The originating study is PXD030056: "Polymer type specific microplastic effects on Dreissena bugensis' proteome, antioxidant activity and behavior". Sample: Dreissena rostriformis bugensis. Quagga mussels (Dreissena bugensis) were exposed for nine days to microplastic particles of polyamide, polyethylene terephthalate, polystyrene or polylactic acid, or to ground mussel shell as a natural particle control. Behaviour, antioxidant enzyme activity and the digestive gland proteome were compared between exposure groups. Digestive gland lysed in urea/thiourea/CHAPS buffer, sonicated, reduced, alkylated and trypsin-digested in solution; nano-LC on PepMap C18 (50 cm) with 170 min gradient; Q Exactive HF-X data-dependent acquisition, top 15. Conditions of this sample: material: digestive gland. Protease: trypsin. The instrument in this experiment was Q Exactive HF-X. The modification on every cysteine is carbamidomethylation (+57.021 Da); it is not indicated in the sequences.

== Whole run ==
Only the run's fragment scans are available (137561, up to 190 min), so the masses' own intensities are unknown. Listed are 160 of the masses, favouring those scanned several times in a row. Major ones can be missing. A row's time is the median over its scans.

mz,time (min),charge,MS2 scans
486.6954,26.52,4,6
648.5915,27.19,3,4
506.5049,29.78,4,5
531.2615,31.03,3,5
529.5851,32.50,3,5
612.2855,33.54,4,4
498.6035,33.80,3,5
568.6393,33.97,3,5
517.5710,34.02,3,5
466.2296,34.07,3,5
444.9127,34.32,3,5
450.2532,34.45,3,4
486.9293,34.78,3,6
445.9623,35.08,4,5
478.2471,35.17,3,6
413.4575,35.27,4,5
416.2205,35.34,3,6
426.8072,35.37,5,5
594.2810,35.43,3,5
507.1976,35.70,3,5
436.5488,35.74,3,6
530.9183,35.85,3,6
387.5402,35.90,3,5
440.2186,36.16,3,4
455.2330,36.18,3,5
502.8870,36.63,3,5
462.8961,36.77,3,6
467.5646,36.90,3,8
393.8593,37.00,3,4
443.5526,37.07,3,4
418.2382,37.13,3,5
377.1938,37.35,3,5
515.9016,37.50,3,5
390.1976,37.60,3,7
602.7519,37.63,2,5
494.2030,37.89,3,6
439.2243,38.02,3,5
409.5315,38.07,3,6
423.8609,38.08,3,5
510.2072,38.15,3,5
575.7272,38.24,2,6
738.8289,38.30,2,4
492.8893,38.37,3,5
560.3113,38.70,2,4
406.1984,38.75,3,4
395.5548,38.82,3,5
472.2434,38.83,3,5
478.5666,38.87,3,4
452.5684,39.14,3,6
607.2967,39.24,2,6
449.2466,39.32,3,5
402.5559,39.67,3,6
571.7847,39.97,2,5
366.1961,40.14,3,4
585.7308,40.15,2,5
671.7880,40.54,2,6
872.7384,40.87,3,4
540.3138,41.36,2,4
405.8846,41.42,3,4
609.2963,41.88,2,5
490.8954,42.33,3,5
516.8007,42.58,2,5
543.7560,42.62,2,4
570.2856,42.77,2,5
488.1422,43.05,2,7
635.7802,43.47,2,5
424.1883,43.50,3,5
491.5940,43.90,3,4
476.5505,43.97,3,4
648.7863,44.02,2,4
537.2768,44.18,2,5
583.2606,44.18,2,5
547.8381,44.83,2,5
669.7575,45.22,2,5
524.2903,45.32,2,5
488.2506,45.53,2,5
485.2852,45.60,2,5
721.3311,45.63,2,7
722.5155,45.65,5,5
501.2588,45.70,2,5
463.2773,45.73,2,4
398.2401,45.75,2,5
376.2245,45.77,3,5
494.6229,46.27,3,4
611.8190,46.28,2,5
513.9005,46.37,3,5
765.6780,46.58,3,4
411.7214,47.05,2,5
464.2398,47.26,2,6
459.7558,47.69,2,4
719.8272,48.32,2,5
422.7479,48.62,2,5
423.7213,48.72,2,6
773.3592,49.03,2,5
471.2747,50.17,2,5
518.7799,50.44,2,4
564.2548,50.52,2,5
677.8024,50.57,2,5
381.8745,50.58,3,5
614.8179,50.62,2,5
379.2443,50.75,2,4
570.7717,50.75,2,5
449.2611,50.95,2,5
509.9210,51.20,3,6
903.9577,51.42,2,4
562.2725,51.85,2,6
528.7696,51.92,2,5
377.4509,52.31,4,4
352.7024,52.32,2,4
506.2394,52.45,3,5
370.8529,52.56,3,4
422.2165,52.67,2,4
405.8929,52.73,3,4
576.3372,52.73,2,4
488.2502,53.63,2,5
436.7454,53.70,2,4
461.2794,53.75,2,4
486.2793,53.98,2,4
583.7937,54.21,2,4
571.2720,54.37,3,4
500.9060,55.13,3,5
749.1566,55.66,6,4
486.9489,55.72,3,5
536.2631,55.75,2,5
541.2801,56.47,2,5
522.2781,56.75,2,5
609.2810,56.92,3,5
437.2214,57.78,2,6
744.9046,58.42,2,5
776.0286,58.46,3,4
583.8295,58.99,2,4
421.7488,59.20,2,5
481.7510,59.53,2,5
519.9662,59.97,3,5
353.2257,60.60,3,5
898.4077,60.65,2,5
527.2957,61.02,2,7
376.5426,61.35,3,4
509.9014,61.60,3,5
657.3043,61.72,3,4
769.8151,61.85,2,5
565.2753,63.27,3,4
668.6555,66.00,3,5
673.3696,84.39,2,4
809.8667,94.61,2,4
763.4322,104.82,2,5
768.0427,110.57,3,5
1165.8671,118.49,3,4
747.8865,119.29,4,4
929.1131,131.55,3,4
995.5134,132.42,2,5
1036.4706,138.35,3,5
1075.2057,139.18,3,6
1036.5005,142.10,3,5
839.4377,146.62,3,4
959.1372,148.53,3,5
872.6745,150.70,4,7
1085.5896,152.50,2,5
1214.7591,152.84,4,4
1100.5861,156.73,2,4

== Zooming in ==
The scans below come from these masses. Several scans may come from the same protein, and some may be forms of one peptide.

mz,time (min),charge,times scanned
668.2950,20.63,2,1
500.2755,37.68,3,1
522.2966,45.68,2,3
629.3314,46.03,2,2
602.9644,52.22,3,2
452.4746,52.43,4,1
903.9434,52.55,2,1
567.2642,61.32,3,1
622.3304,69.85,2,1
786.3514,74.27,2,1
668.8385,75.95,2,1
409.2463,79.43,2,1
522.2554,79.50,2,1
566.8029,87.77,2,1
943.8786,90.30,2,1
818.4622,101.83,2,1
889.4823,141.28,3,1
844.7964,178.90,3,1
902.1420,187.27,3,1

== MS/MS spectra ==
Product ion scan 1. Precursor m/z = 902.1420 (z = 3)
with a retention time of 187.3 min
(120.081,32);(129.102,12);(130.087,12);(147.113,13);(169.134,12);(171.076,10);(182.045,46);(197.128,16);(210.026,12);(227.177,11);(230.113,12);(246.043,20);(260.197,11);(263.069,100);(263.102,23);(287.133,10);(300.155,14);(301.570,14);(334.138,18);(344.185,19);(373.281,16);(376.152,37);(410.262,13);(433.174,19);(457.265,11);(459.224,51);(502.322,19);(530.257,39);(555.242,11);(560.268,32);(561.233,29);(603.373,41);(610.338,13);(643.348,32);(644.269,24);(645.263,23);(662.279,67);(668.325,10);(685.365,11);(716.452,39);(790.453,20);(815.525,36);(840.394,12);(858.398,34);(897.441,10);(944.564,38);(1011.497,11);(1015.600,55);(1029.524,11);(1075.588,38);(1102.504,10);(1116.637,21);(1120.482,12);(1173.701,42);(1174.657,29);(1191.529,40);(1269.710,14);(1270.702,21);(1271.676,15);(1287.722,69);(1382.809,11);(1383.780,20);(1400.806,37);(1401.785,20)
Top hit: DMLGQ[+0.9840]TPLFDAILNGTAEVLTELLK with an M+1 precursor, 0.70 or DMLGQTPLFDAILNGTAEVLTELLK with an M+2 precursor, 0.15 or DMLGQTPLFDAILN[+0.9840]GTAEVLTELLK with an M+1 precursor, 0.05
Fragment annotation for the leading candidate:
mz,ion
120.081,imm. F
129.102,y1-18
130.087,y1-17
147.113,y1
230.113,int(GTA)
260.197,y2
300.155,int(LGQ[+0.9840])
334.138,int(FDA)
373.281,y3
457.265,int(LTEL)
502.322,y4
603.373,y5
716.452,y6
815.525,y7
944.564,y8
1015.600,y9
1116.637,y10
1269.710,y12-18
1270.702,y12-17
1287.722,y12
1382.809,y13-18
1383.780,y13-17
1400.806,y13

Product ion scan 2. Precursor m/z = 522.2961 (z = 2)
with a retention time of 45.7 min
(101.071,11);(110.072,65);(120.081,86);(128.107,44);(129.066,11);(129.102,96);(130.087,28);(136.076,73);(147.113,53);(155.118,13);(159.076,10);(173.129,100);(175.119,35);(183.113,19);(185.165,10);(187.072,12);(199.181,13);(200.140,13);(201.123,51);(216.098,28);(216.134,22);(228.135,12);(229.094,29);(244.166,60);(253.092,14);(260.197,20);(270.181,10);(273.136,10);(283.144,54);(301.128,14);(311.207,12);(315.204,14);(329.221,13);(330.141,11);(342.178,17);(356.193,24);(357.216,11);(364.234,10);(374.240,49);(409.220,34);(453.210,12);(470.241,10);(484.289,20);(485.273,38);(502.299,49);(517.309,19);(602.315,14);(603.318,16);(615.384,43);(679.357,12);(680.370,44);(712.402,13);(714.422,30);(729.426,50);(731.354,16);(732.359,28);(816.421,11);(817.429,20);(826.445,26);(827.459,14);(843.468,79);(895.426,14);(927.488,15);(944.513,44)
Top hit: VTNNLQNLK, 0.99
Fragment annotation:
mz,ion
101.071,imm. Q
129.102,y1-18
130.087,y1-17
147.113,y1
173.129,a2
183.113,b2-18
201.123,b2
260.197,y2
330.141,int(TNN)
342.178,int(NNL)
356.193,int(NLQ)
357.216,y3-17
374.240,y3
484.289,y4-18
485.273,y4-17
502.299,y4
615.384,y5
712.402,y6-17
729.426,y6
826.445,y7-17
843.468,y7
927.488,y8-17
944.513,y8

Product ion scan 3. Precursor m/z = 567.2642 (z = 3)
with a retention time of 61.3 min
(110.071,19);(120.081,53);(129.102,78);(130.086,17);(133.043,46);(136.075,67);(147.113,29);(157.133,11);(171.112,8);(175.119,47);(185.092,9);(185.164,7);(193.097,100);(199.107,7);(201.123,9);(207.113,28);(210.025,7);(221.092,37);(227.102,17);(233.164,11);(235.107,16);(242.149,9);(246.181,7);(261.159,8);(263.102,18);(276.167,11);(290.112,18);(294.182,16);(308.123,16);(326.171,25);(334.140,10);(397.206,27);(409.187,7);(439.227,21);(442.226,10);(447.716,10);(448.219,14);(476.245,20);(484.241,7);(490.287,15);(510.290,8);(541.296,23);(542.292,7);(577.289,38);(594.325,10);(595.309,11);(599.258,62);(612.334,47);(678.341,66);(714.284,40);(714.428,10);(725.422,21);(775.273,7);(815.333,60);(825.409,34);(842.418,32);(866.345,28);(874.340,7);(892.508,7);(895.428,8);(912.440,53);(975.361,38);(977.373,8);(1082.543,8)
Top hit: KSPEVALCTDCYTR, 0.99
Fragment annotation:
mz,ion
133.043,imm. C(cam)
136.075,imm. Y
175.119,y1
199.107,b2-17
276.167,y2
326.171,int(PEV)
397.206,int(PEVA)
439.227,y3
442.226,b4
510.290,int(PEVAL)
541.296,b5
594.325,b6-18
595.309,b6-17
599.258,y4
612.334,b6
714.284,y5
725.422,b7
815.333,y6
975.361,y7
Probably co-isolated: GYSFTTTAER [z=2] - b2 221.092, b3 308.123, y4 476.245, y5 577.289, y6 678.341, y7 825.409, y8 912.440

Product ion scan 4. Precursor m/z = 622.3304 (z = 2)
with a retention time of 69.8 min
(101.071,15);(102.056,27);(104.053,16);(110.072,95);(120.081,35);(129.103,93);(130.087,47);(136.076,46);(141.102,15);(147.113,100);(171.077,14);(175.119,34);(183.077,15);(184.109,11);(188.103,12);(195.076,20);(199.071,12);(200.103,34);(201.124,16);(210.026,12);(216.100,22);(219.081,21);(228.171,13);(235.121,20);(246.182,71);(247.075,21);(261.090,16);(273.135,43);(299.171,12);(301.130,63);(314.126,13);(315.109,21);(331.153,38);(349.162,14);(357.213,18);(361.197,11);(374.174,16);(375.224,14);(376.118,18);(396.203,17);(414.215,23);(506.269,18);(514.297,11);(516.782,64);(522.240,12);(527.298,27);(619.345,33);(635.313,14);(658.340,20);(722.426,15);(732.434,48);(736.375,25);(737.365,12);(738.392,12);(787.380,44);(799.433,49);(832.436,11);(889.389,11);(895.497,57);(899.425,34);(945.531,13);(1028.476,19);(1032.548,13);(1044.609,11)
Top hit: NPHYILMEVK, 0.99
Fragment annotation:
mz,ion
102.056,imm. E
104.053,imm. M
110.072,imm. H
129.103,y1-18
130.087,y1-17
136.076,imm. Y
147.113,y1
184.109,a2
195.076,b2-17
228.171,y2-18
235.121,int(PH)
246.182,y2
261.090,int(ME)
273.135,int(HY-28)
301.130,int(HY)
331.153,b3-18
349.162,b3
357.213,y3-18
374.174,int(LME)
375.224,y3
414.215,int(HYI)
506.269,y4
516.782,y8^2
527.298,int(HYIL)
619.345,y5
732.434,y6
738.392,b6
895.497,y7
1032.548,y8

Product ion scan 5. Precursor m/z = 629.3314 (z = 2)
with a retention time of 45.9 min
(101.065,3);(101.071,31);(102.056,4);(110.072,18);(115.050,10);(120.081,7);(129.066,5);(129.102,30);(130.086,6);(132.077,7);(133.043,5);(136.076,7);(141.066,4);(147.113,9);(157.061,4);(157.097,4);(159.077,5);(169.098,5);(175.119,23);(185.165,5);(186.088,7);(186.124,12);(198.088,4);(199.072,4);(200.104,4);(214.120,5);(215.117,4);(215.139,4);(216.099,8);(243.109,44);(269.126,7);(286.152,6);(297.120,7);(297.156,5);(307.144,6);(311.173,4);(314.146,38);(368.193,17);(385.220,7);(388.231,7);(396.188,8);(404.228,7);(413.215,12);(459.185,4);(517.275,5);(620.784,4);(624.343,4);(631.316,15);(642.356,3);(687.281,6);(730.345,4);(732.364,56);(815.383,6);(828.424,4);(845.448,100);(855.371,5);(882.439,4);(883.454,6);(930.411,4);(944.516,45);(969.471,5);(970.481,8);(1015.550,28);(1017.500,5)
Top hit: GGQAVITNQ[+0.9840]NVR, 0.90 or GGQAVITN[+0.9840]QNVR, 0.05
Fragment annotation for the leading candidate:
mz,ion
101.071,imm. Q
115.050,b2
175.119,y1
186.088,int(GQ)
186.124,int(NV-28)
198.088,int(TN-18)
200.104,int(QA)
214.120,int(NV)
215.117,a3
215.139,int(IT)
216.099,int(TN)
243.109,b3
286.152,a4
297.120,b4-17
314.146,b4
385.220,a5
388.231,y3
396.188,b5-17
413.215,b5
459.185,int(TNQ[+0.9840]N)
517.275,y4
631.316,y5
732.364,y6
828.424,y7-17
845.448,y7
944.516,y8
1015.550,y9

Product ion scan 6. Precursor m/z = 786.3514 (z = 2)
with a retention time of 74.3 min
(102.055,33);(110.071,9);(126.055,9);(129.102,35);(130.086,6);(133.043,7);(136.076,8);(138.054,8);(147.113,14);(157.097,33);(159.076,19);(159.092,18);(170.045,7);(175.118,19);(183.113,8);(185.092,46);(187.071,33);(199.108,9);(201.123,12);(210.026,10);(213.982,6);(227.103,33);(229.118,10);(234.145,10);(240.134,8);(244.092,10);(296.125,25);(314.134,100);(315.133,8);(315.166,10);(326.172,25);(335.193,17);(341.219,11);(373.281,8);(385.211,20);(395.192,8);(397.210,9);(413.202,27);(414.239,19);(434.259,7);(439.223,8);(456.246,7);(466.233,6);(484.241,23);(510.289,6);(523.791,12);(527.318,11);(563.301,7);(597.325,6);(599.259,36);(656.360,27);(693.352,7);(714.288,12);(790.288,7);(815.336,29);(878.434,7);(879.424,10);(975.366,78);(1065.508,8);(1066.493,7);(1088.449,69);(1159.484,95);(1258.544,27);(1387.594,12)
Against scan 3, this peptide measures about 128.08 Da lighter. Shared peaks include scan 3's y1, y3, y4, y5, y6 and y7. Shifted by that mass: that scan's b4 to 314.134 (b3 here), b6 to 484.241 (b5 here), b7 to 597.325 (b6 here).
Top hit: SPEVALCTDCYTR, 0.90
Fragment annotation:
mz,ion
102.055,imm. E
133.043,imm. C(cam)
136.076,imm. Y
157.097,a2
175.118,y1
185.092,b2
199.108,int(PE-28)
201.123,int(EV-28)
227.103,int(PE)
229.118,int(EV)
296.125,b3-18
314.134,b3
326.172,int(PEV)
385.211,a4
395.192,b4-18
397.210,int(PEVA)
413.202,b4
439.223,y3
456.246,a5
466.233,b5-18
484.241,b5
510.289,int(PEVAL)
597.325,b6
599.259,y4
714.288,y5
815.336,y6
975.366,y7
1088.449,y8
1159.484,y9
1258.544,y10
1387.594,y11

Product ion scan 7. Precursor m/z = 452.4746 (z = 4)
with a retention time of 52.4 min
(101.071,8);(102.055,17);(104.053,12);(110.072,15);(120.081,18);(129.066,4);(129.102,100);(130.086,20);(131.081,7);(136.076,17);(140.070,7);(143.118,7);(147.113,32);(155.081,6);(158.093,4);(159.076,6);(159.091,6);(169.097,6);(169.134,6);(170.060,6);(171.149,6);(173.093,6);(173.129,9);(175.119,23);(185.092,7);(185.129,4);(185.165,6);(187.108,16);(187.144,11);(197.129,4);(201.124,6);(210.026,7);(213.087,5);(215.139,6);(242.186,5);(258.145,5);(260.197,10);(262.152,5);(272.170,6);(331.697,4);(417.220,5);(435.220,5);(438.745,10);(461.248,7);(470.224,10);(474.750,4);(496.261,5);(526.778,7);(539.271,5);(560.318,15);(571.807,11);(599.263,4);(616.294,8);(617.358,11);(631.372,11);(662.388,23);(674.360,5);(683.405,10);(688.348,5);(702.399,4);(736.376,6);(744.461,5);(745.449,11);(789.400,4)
Top hit: ETKEEQADMKEDLLK, 0.99
Fragment annotation:
mz,ion
101.071,imm. Q
102.055,a1
104.053,imm. M
129.102,y1-18
130.086,y1-17
147.113,y1
187.144,y3^2
213.087,b2-18
242.186,y2-18
260.197,y2
438.745,y7^2
470.224,b4-18
496.261,y8^2
599.263,b5-18
617.358,y5
745.449,y6

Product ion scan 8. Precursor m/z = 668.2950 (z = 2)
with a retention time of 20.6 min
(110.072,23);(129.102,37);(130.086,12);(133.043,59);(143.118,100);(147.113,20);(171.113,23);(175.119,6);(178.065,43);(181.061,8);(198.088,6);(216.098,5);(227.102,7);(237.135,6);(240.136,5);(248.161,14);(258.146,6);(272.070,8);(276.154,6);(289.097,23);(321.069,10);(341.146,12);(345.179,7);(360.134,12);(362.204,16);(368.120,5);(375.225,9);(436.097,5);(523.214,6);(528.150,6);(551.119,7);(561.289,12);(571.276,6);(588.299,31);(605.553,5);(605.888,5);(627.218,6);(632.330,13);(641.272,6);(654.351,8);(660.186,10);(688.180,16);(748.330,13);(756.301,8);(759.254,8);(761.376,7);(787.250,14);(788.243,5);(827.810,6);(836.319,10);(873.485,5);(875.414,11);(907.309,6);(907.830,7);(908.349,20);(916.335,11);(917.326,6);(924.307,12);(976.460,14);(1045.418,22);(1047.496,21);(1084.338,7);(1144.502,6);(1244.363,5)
Top hit: CQATNEAGEVEK, 0.99
Fragment annotation:
mz,ion
129.102,y1-18
130.086,y1-17
133.043,a1
147.113,y1
258.146,y2-18
272.070,b2-17
276.154,y2
289.097,b2
360.134,b3
375.225,y3
561.289,y5
632.330,y6
761.376,y7
875.414,y8
976.460,y9
1047.496,y10
Probably co-isolated: AVCCDDHVHCCPENTK [z=3] - b2 171.113, y2 248.161, y3 362.204, y5 588.299, y6 748.330, y8 1045.418

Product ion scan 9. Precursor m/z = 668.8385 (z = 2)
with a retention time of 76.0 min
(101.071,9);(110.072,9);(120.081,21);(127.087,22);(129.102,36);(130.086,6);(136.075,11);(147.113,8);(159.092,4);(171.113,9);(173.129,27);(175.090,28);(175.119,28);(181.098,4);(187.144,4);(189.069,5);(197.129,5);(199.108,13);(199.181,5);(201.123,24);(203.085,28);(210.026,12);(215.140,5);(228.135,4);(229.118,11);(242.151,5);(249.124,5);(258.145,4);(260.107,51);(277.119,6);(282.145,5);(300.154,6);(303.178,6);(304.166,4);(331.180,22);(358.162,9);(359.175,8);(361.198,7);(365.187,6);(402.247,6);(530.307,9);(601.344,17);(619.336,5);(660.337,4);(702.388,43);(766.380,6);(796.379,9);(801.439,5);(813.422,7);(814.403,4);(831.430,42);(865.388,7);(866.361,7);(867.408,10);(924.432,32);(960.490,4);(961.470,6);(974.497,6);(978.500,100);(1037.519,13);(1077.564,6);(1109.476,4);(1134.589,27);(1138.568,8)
Top hit: AMGVFETAQVQR, 0.99
Fragment annotation:
mz,ion
101.071,imm. Q
120.081,imm. F
175.090,a2
175.119,y1
189.069,int(MG)
203.085,b2
228.135,int(QV)
249.124,int(FE-28)
260.107,b3
277.119,int(FE)
303.178,y2
304.166,int(GVF)
331.180,a4
359.175,b4
402.247,y3
530.307,y4
601.344,y5
702.388,y6
813.422,y7-18
814.403,y7-17
831.430,y7
960.490,y8-18
961.470,y8-17
978.500,y8
1077.564,y9
1134.589,y10

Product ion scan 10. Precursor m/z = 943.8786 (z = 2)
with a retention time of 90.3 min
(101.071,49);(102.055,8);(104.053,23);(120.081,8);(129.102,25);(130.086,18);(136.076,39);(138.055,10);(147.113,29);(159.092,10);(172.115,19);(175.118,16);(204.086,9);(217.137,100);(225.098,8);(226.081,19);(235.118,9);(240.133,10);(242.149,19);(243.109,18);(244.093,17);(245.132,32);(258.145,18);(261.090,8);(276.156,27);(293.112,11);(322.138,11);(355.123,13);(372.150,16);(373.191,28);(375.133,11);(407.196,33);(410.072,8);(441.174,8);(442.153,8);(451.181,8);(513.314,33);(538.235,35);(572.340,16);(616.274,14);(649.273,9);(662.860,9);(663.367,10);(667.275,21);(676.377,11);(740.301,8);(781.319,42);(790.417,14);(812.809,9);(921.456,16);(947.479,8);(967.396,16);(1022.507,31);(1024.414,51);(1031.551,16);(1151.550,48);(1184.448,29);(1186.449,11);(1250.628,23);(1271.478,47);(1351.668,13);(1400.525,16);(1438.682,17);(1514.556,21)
Top hit: MLQNESCGWNEMMEK, 0.99
Fragment annotation:
mz,ion
101.071,imm. Q
102.055,imm. E
104.053,imm. M
129.102,y1-18
130.086,y1-17
147.113,y1
159.092,imm. W
217.137,a2
226.081,int(NE-18)
242.149,int(LQ)
243.109,int(QN)
244.093,int(NE)
245.132,b2
258.145,y2-18
261.090,int(EM)
276.156,y2
372.150,int(QNE)
373.191,b3
375.133,int(NEM)
407.196,y3
538.235,y4
616.274,b5
649.273,y5-18
667.275,y5
781.319,y6
812.809,y13-18^2
967.396,y7
1024.414,y8
1184.448,y9
1271.478,y10
1400.525,y11
1514.556,y12

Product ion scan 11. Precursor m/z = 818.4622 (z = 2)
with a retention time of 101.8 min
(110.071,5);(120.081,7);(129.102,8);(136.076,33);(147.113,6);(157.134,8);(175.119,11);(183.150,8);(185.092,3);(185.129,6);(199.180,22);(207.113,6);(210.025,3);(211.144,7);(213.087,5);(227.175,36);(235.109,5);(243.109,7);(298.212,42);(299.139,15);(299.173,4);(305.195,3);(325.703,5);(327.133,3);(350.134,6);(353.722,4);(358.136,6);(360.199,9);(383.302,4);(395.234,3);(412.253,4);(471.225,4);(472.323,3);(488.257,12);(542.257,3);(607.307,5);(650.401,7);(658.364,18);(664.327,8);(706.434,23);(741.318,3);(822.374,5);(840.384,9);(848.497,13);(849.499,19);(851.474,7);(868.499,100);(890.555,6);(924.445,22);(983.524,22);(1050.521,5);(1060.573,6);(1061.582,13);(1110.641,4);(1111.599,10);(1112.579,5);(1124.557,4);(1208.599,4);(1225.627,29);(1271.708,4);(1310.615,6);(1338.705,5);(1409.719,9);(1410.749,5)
Top hit: LIAINQDPLGIQGQR, 0.99
Fragment annotation:
mz,ion
157.134,int(IA-28)
175.119,y1
183.150,int(PL-28)
185.092,int(DP-28)
185.129,int(IA)
199.180,a2
211.144,int(PL)
213.087,int(DP)
227.175,b2
243.109,int(NQ)
298.212,b3
299.173,int(AIN)
358.136,int(NQD)
360.199,y3
412.253,int(IAIN)
488.257,y4
658.364,y6
851.474,y8-17
868.499,y8
983.524,y9
1208.599,y11-17
1225.627,y11
1338.705,y12

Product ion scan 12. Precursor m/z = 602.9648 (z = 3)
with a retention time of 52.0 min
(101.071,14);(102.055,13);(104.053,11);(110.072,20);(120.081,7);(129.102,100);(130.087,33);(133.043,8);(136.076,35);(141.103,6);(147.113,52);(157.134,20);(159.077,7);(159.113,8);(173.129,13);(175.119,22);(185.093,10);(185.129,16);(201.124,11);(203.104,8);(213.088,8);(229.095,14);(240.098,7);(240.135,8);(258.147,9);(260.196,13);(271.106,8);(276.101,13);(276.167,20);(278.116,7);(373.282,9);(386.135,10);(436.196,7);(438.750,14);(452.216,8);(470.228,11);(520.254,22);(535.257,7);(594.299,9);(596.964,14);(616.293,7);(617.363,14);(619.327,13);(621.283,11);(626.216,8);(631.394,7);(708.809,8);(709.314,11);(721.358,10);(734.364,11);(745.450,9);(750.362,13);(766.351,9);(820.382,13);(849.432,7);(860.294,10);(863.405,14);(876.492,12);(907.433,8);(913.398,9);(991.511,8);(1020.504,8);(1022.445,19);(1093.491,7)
Same neutral mass as scan 7, in a different charge state and at about the same time. Recurring here: that scan's y1, y2, y5, y6 and y7^2.
Top hit: ETKEEQADMKEDLLK, 0.99
Fragment annotation:
mz,ion
101.071,imm. Q
102.055,a1
104.053,imm. M
129.102,y1-18
130.087,y1-17
147.113,y1
203.104,a2
213.088,b2-18
260.196,y2
373.282,y3
438.750,y7^2
470.228,b4-18
596.964,parent-18^3
617.363,y5
708.809,b12-18^2
709.314,b12-18^2 iso1
745.450,y6
876.492,y7
913.398,b8-18
991.511,y8

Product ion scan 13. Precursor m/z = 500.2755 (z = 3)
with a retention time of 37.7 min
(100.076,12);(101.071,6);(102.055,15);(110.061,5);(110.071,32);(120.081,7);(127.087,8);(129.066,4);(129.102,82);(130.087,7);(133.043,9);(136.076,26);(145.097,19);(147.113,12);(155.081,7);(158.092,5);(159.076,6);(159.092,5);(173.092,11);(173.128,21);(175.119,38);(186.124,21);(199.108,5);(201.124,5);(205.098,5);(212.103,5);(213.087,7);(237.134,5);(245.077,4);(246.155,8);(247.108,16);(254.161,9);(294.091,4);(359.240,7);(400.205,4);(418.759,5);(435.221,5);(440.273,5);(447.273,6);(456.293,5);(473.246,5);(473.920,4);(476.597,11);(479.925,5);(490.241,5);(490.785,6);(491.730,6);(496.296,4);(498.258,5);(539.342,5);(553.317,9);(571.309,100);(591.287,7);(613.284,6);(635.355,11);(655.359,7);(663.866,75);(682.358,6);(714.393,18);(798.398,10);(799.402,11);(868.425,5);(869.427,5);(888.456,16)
Top hit: ATGKPRPTVTWER, 0.99
Fragment annotation:
mz,ion
102.055,imm. E
145.097,a2
155.081,b2-18
158.092,y1-17
159.076,int(TG)
159.092,imm. W
173.092,b2
173.128,int(TV-28)
175.119,y1
186.124,int(GK)
199.108,int(PT)
201.124,int(TV)
212.103,b3-18
254.161,int(PR)
476.597,y12^3
490.241,y3
571.309,y9^2
591.287,y4
635.355,y10^2
655.359,y11-17^2
663.866,y11^2
714.393,y12^2
888.456,y7

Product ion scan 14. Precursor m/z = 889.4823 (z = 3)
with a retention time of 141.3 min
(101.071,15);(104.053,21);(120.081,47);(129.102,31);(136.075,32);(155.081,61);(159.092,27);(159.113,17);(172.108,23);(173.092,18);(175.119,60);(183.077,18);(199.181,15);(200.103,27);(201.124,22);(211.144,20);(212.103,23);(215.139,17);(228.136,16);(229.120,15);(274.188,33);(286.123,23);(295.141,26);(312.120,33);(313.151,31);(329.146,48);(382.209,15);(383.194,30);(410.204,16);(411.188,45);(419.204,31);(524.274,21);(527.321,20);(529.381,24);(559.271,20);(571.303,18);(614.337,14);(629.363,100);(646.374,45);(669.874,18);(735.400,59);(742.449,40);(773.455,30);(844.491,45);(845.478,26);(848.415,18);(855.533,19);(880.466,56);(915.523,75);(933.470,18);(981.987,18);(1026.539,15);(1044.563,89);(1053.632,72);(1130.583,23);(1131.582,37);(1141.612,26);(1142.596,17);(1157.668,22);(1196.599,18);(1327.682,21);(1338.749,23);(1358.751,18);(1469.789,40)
Top hit: WGAEEVVDKTVIPGMPTILPANLSK with an M+1 precursor, 0.60
Fragment annotation:
mz,ion
104.053,imm. M
129.102,y1-18
159.092,imm. W
527.321,y10^2
629.363,y6
669.874,y13^2
742.449,y7
855.533,y8
1053.632,y10
1196.599,b11-18
1327.682,b12
1338.749,y13

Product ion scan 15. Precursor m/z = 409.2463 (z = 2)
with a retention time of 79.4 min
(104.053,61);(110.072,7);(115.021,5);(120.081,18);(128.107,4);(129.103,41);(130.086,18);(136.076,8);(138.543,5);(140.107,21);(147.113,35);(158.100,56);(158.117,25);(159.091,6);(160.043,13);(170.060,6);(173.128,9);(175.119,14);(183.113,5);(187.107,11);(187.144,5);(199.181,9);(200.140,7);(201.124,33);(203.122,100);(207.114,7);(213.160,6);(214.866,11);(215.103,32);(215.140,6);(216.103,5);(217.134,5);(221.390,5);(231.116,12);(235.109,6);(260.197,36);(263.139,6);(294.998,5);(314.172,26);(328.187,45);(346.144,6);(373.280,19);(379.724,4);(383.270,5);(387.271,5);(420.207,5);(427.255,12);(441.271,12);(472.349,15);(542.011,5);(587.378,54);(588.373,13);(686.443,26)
Top hit: MVDVLLK, 0.95
Fragment annotation:
mz,ion
104.053,imm. M
129.103,y1-18
130.086,y1-17
147.113,y1
187.107,int(VD-28)
203.122,a2
213.160,int(VL)
215.103,int(VD)
231.116,b2
260.197,y2
314.172,int(VDV)
328.187,int(DVL)
346.144,b3
373.280,y3
427.255,int(VDVL)
441.271,int(DVLL)
472.349,y4
587.378,y5
686.443,y6

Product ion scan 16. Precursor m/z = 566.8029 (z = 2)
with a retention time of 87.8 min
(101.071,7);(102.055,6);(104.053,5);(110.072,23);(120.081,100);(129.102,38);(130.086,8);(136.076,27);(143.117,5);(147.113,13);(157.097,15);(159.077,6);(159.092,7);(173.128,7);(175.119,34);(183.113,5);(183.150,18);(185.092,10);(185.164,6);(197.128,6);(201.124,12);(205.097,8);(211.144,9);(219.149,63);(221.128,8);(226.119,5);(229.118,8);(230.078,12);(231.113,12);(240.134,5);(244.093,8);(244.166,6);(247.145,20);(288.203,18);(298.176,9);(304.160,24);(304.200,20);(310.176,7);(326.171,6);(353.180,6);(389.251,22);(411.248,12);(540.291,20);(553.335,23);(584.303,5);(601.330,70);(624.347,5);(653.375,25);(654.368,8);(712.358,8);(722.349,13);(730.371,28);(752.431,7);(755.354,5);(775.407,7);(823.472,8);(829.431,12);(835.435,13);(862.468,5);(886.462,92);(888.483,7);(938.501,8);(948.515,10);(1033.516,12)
Top hit: SPLLMSTDLR, 0.99
Fragment annotation:
mz,ion
104.053,imm. M
157.097,a2
175.119,y1
185.092,b2
288.203,y2
298.176,b3
722.349,y6
730.371,b7
835.435,y7
948.515,y8

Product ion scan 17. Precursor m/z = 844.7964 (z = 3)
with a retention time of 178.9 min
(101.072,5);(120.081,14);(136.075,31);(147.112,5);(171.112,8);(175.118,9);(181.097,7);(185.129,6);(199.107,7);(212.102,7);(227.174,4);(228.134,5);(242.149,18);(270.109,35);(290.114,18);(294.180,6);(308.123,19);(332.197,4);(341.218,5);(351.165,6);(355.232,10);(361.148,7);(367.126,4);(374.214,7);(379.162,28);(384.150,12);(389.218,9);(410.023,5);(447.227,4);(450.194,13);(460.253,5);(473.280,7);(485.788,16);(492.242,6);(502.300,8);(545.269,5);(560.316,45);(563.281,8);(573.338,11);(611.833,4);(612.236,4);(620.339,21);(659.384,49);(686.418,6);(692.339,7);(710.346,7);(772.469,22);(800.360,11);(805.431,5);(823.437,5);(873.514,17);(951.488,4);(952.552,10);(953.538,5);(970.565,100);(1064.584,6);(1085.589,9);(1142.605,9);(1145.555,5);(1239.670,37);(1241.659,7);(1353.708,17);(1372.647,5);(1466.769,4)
Top hit: GSYAIAFLQLINPGN[+0.9840]PTLVSVQAR with an M+2 precursor, 0.90
Fragment annotation:
mz,ion
101.072,imm. Q
120.081,imm. F
136.075,imm. Y
171.112,int(PT-28)
175.118,y1
181.097,int(PT-18)
185.129,int(AI)
199.107,int(PT)
212.102,int(NP)
227.174,int(LI)
228.134,int(IN)
242.149,int(LQ)
270.109,int(PGN[+0.9840])
290.114,b3-18
308.123,b3
332.197,int(IAF)
341.218,int(LIN)
351.165,a4
355.232,int(LQL)
361.148,b4-18
374.214,y3
379.162,b4
384.150,int(NPGN[+0.9840])
389.218,int(FLQ)
460.253,int(AFLQ)
473.280,y4
485.788,y9^2
492.242,b5
502.300,int(FLQL)
545.269,b6-18
560.316,y5
563.281,b6
611.833,y12-17^2
620.339,y12^2
659.384,y6
692.339,b7-18
710.346,b7
772.469,y7
805.431,b8-18
823.437,b8
873.514,y8
951.488,b9
952.552,y9-18
953.538,y9-17
970.565,y9
1064.584,b10
1085.589,y10
1142.605,y11
1239.670,y12
1353.708,y13
1466.769,y14

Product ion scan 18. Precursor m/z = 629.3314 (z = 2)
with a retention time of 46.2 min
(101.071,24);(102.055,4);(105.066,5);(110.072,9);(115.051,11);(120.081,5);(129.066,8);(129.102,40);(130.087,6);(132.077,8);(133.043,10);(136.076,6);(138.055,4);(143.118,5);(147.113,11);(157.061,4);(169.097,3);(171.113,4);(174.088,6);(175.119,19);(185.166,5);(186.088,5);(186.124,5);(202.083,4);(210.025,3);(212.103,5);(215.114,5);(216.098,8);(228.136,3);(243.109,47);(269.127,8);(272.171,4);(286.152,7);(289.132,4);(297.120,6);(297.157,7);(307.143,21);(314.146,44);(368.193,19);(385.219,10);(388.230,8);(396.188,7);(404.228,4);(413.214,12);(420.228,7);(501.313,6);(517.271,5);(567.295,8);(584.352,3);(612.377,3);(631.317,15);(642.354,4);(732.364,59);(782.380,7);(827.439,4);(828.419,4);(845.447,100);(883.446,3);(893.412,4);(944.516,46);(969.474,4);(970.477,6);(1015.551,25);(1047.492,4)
The same precursor as scan 5 and at about the same time. Shared peaks include scan 5's y1, y3, y4, y5, y6, y7, y8 and y9.
Top hit: GGQAVITNQ[+0.9840]NVR, 0.85 or GGQAVITN[+0.9840]QNVR, 0.10
Fragment annotation for the leading candidate:
mz,ion
101.071,imm. Q
115.051,b2
143.118,int(AV-28)
171.113,int(AV)
175.119,y1
186.088,int(GQ)
215.114,a3
216.098,int(TN)
243.109,b3
286.152,a4
297.120,b4-17
314.146,b4
385.219,a5
388.230,y3
396.188,b5-17
413.214,b5
517.271,y4
631.317,y5
732.364,y6
827.439,y7-18
828.419,y7-17
845.447,y7
944.516,y8
1015.551,y9

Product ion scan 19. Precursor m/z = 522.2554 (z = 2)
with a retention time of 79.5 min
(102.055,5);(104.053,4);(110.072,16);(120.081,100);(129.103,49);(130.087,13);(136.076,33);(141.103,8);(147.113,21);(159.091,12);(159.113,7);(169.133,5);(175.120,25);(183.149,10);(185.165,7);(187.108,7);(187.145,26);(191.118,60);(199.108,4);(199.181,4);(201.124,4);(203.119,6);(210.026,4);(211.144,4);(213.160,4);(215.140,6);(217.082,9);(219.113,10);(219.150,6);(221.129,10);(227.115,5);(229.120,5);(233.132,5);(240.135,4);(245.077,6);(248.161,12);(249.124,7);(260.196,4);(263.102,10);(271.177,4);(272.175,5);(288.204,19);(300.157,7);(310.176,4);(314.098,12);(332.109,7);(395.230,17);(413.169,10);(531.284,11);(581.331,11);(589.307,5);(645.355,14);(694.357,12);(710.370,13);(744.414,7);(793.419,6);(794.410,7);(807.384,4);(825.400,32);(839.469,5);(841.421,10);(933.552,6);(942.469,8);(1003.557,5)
Top hit: AFDESVFTK, 0.99
Fragment annotation:
mz,ion
102.055,imm. E
120.081,imm. F
129.103,y1-18
130.087,y1-17
147.113,y1
191.118,a2
219.113,b2
248.161,y2
314.098,int(DES-18)
332.109,int(DES)
395.230,y3
581.331,y5
710.370,y6
807.384,y7-18
825.400,y7

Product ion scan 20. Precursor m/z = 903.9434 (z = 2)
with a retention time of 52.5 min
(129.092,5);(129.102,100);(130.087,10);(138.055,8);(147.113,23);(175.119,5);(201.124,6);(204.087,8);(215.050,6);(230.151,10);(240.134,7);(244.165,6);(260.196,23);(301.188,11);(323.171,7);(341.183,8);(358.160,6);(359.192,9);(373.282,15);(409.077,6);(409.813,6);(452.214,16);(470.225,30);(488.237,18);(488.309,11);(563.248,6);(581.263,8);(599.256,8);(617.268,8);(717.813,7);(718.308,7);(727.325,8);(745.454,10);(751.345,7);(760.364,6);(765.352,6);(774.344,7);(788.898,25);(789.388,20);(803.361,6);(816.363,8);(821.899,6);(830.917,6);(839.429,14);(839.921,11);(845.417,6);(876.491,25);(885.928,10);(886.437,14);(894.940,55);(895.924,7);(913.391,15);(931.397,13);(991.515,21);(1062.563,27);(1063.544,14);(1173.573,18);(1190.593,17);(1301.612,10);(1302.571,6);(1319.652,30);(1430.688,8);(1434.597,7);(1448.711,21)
Same neutral mass as scan 12, in a different charge state. Shared peaks include that scan's y1, y2, y3, y6, y7 and y8.
Top hit: ETKEEQADMKEDLLK, 0.99
Fragment annotation:
mz,ion
129.102,y1-18
130.087,y1-17
147.113,y1
230.151,int(TK)
260.196,y2
341.183,b3-18
358.160,int(EDL)
359.192,b3
373.282,y3
470.225,b4-18
488.237,b4
488.309,y4
599.256,b5-18
617.268,b5
717.813,b12^2
727.325,b6-18
745.454,y6
765.352,b13-18^2
774.344,b13^2
788.898,y13^2
816.363,b7
821.899,b14-18^2
830.917,y14-17^2
839.429,y14^2
876.491,y7
894.940,parent-18^2
913.391,b8-18
931.397,b8
991.515,y8
1062.563,y9
1173.573,y10-17
1190.593,y10
1302.571,b11-17
1319.652,y11
1430.688,y12-18
1434.597,b12
1448.711,y12

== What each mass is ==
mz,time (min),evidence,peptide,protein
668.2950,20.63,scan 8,CQATNEAGEVEK,Ig-like domain-containing protein (A0A9D4F2V6)
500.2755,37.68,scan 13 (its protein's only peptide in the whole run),ATGKPRPTVTWER,protein-tyrosine-phosphatase (A0A9D4IWY6) (rests on one peptide)
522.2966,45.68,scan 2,VTNNLQNLK,RING-type E3 ubiquitin transferase (A0A9D4GKV6)
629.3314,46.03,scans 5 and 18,GGQAVITNQ[+0.9840]NVR (site uncertain),Ig-like domain-containing protein (A0A9D4F2V6)
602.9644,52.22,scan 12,ETKEEQADMKEDLLK,RING-type E3 ubiquitin transferase (A0A9D4GKV6)
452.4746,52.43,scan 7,ETKEEQADMKEDLLK,RING-type E3 ubiquitin transferase (A0A9D4GKV6)
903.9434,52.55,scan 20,ETKEEQADMKEDLLK,RING-type E3 ubiquitin transferase (A0A9D4GKV6)
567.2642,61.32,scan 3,KSPEVALCTDCYTR,RING-type E3 ubiquitin transferase (A0A9D4GKV6)
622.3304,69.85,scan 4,NPHYILMEVK,RING-type E3 ubiquitin transferase (A0A9D4GKV6)
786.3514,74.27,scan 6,SPEVALCTDCYTR,RING-type E3 ubiquitin transferase (A0A9D4GKV6)
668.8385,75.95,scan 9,AMGVFETAQVQR,RING-type E3 ubiquitin transferase (A0A9D4GKV6)
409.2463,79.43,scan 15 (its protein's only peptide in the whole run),MVDVLLK,Cadherin domain-containing protein (A0A9D4MA46) (rests on one peptide)
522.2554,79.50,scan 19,AFDESVFTK,RING-type E3 ubiquitin transferase (A0A9D4GKV6)
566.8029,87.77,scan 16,SPLLMSTDLR,Alpha-galactosidase (A0A9D4EJD6)
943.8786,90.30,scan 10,MLQNESCGWNEMMEK,RING-type E3 ubiquitin transferase (A0A9D4GKV6)
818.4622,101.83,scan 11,LIAINQDPLGIQGQR,Alpha-galactosidase (A0A9D4EJD6)
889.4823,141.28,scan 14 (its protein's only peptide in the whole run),WGAEEVVDKTVIPGMPTILPANLSK with an M+1 precursor (uncertain),"Branchpoint-bridging protein (A0A9D4RDA7), if the peptide is right (rests on one peptide)"
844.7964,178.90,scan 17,GSYAIAFLQLINPGN[+0.9840]PTLVSVQAR with an M+2 precursor,Alpha-galactosidase (A0A9D4EJD6)
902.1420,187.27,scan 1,DMLGQ[+0.9840]TPLFDAILNGTAEVLTELLK with an M+1 precursor (uncertain),RING-type E3 ubiquitin transferase (A0A9D4GKV6)

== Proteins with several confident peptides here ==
- Scans 1, 2, 3, 4, 6, 7, 9, 10, 12, 19 and 20: 9 peptides of RING-type E3 ubiquitin transferase (DPMN_118837, A0A9D4GKV6, Dreissena polymorpha). These scans cover residues 104-117, 151-162, 378-386, 398-421, 506-515, 614-638 and 763-777 of its 950 residues.
- Scans 5, 8 and 18: 2 peptides of Ig-like domain-containing protein (DPMN_144864, A0A9D4F2V6, Dreissena polymorpha). These scans cover residues 69-80 and 471-482 of its 607 residues.
- Scans 11, 16 and 17: 3 peptides of Alpha-galactosidase (DPMN_159623, A0A9D4EJD6, Dreissena polymorpha). These scans cover residues 286-295, 310-324 and 344-367 of its 414 residues.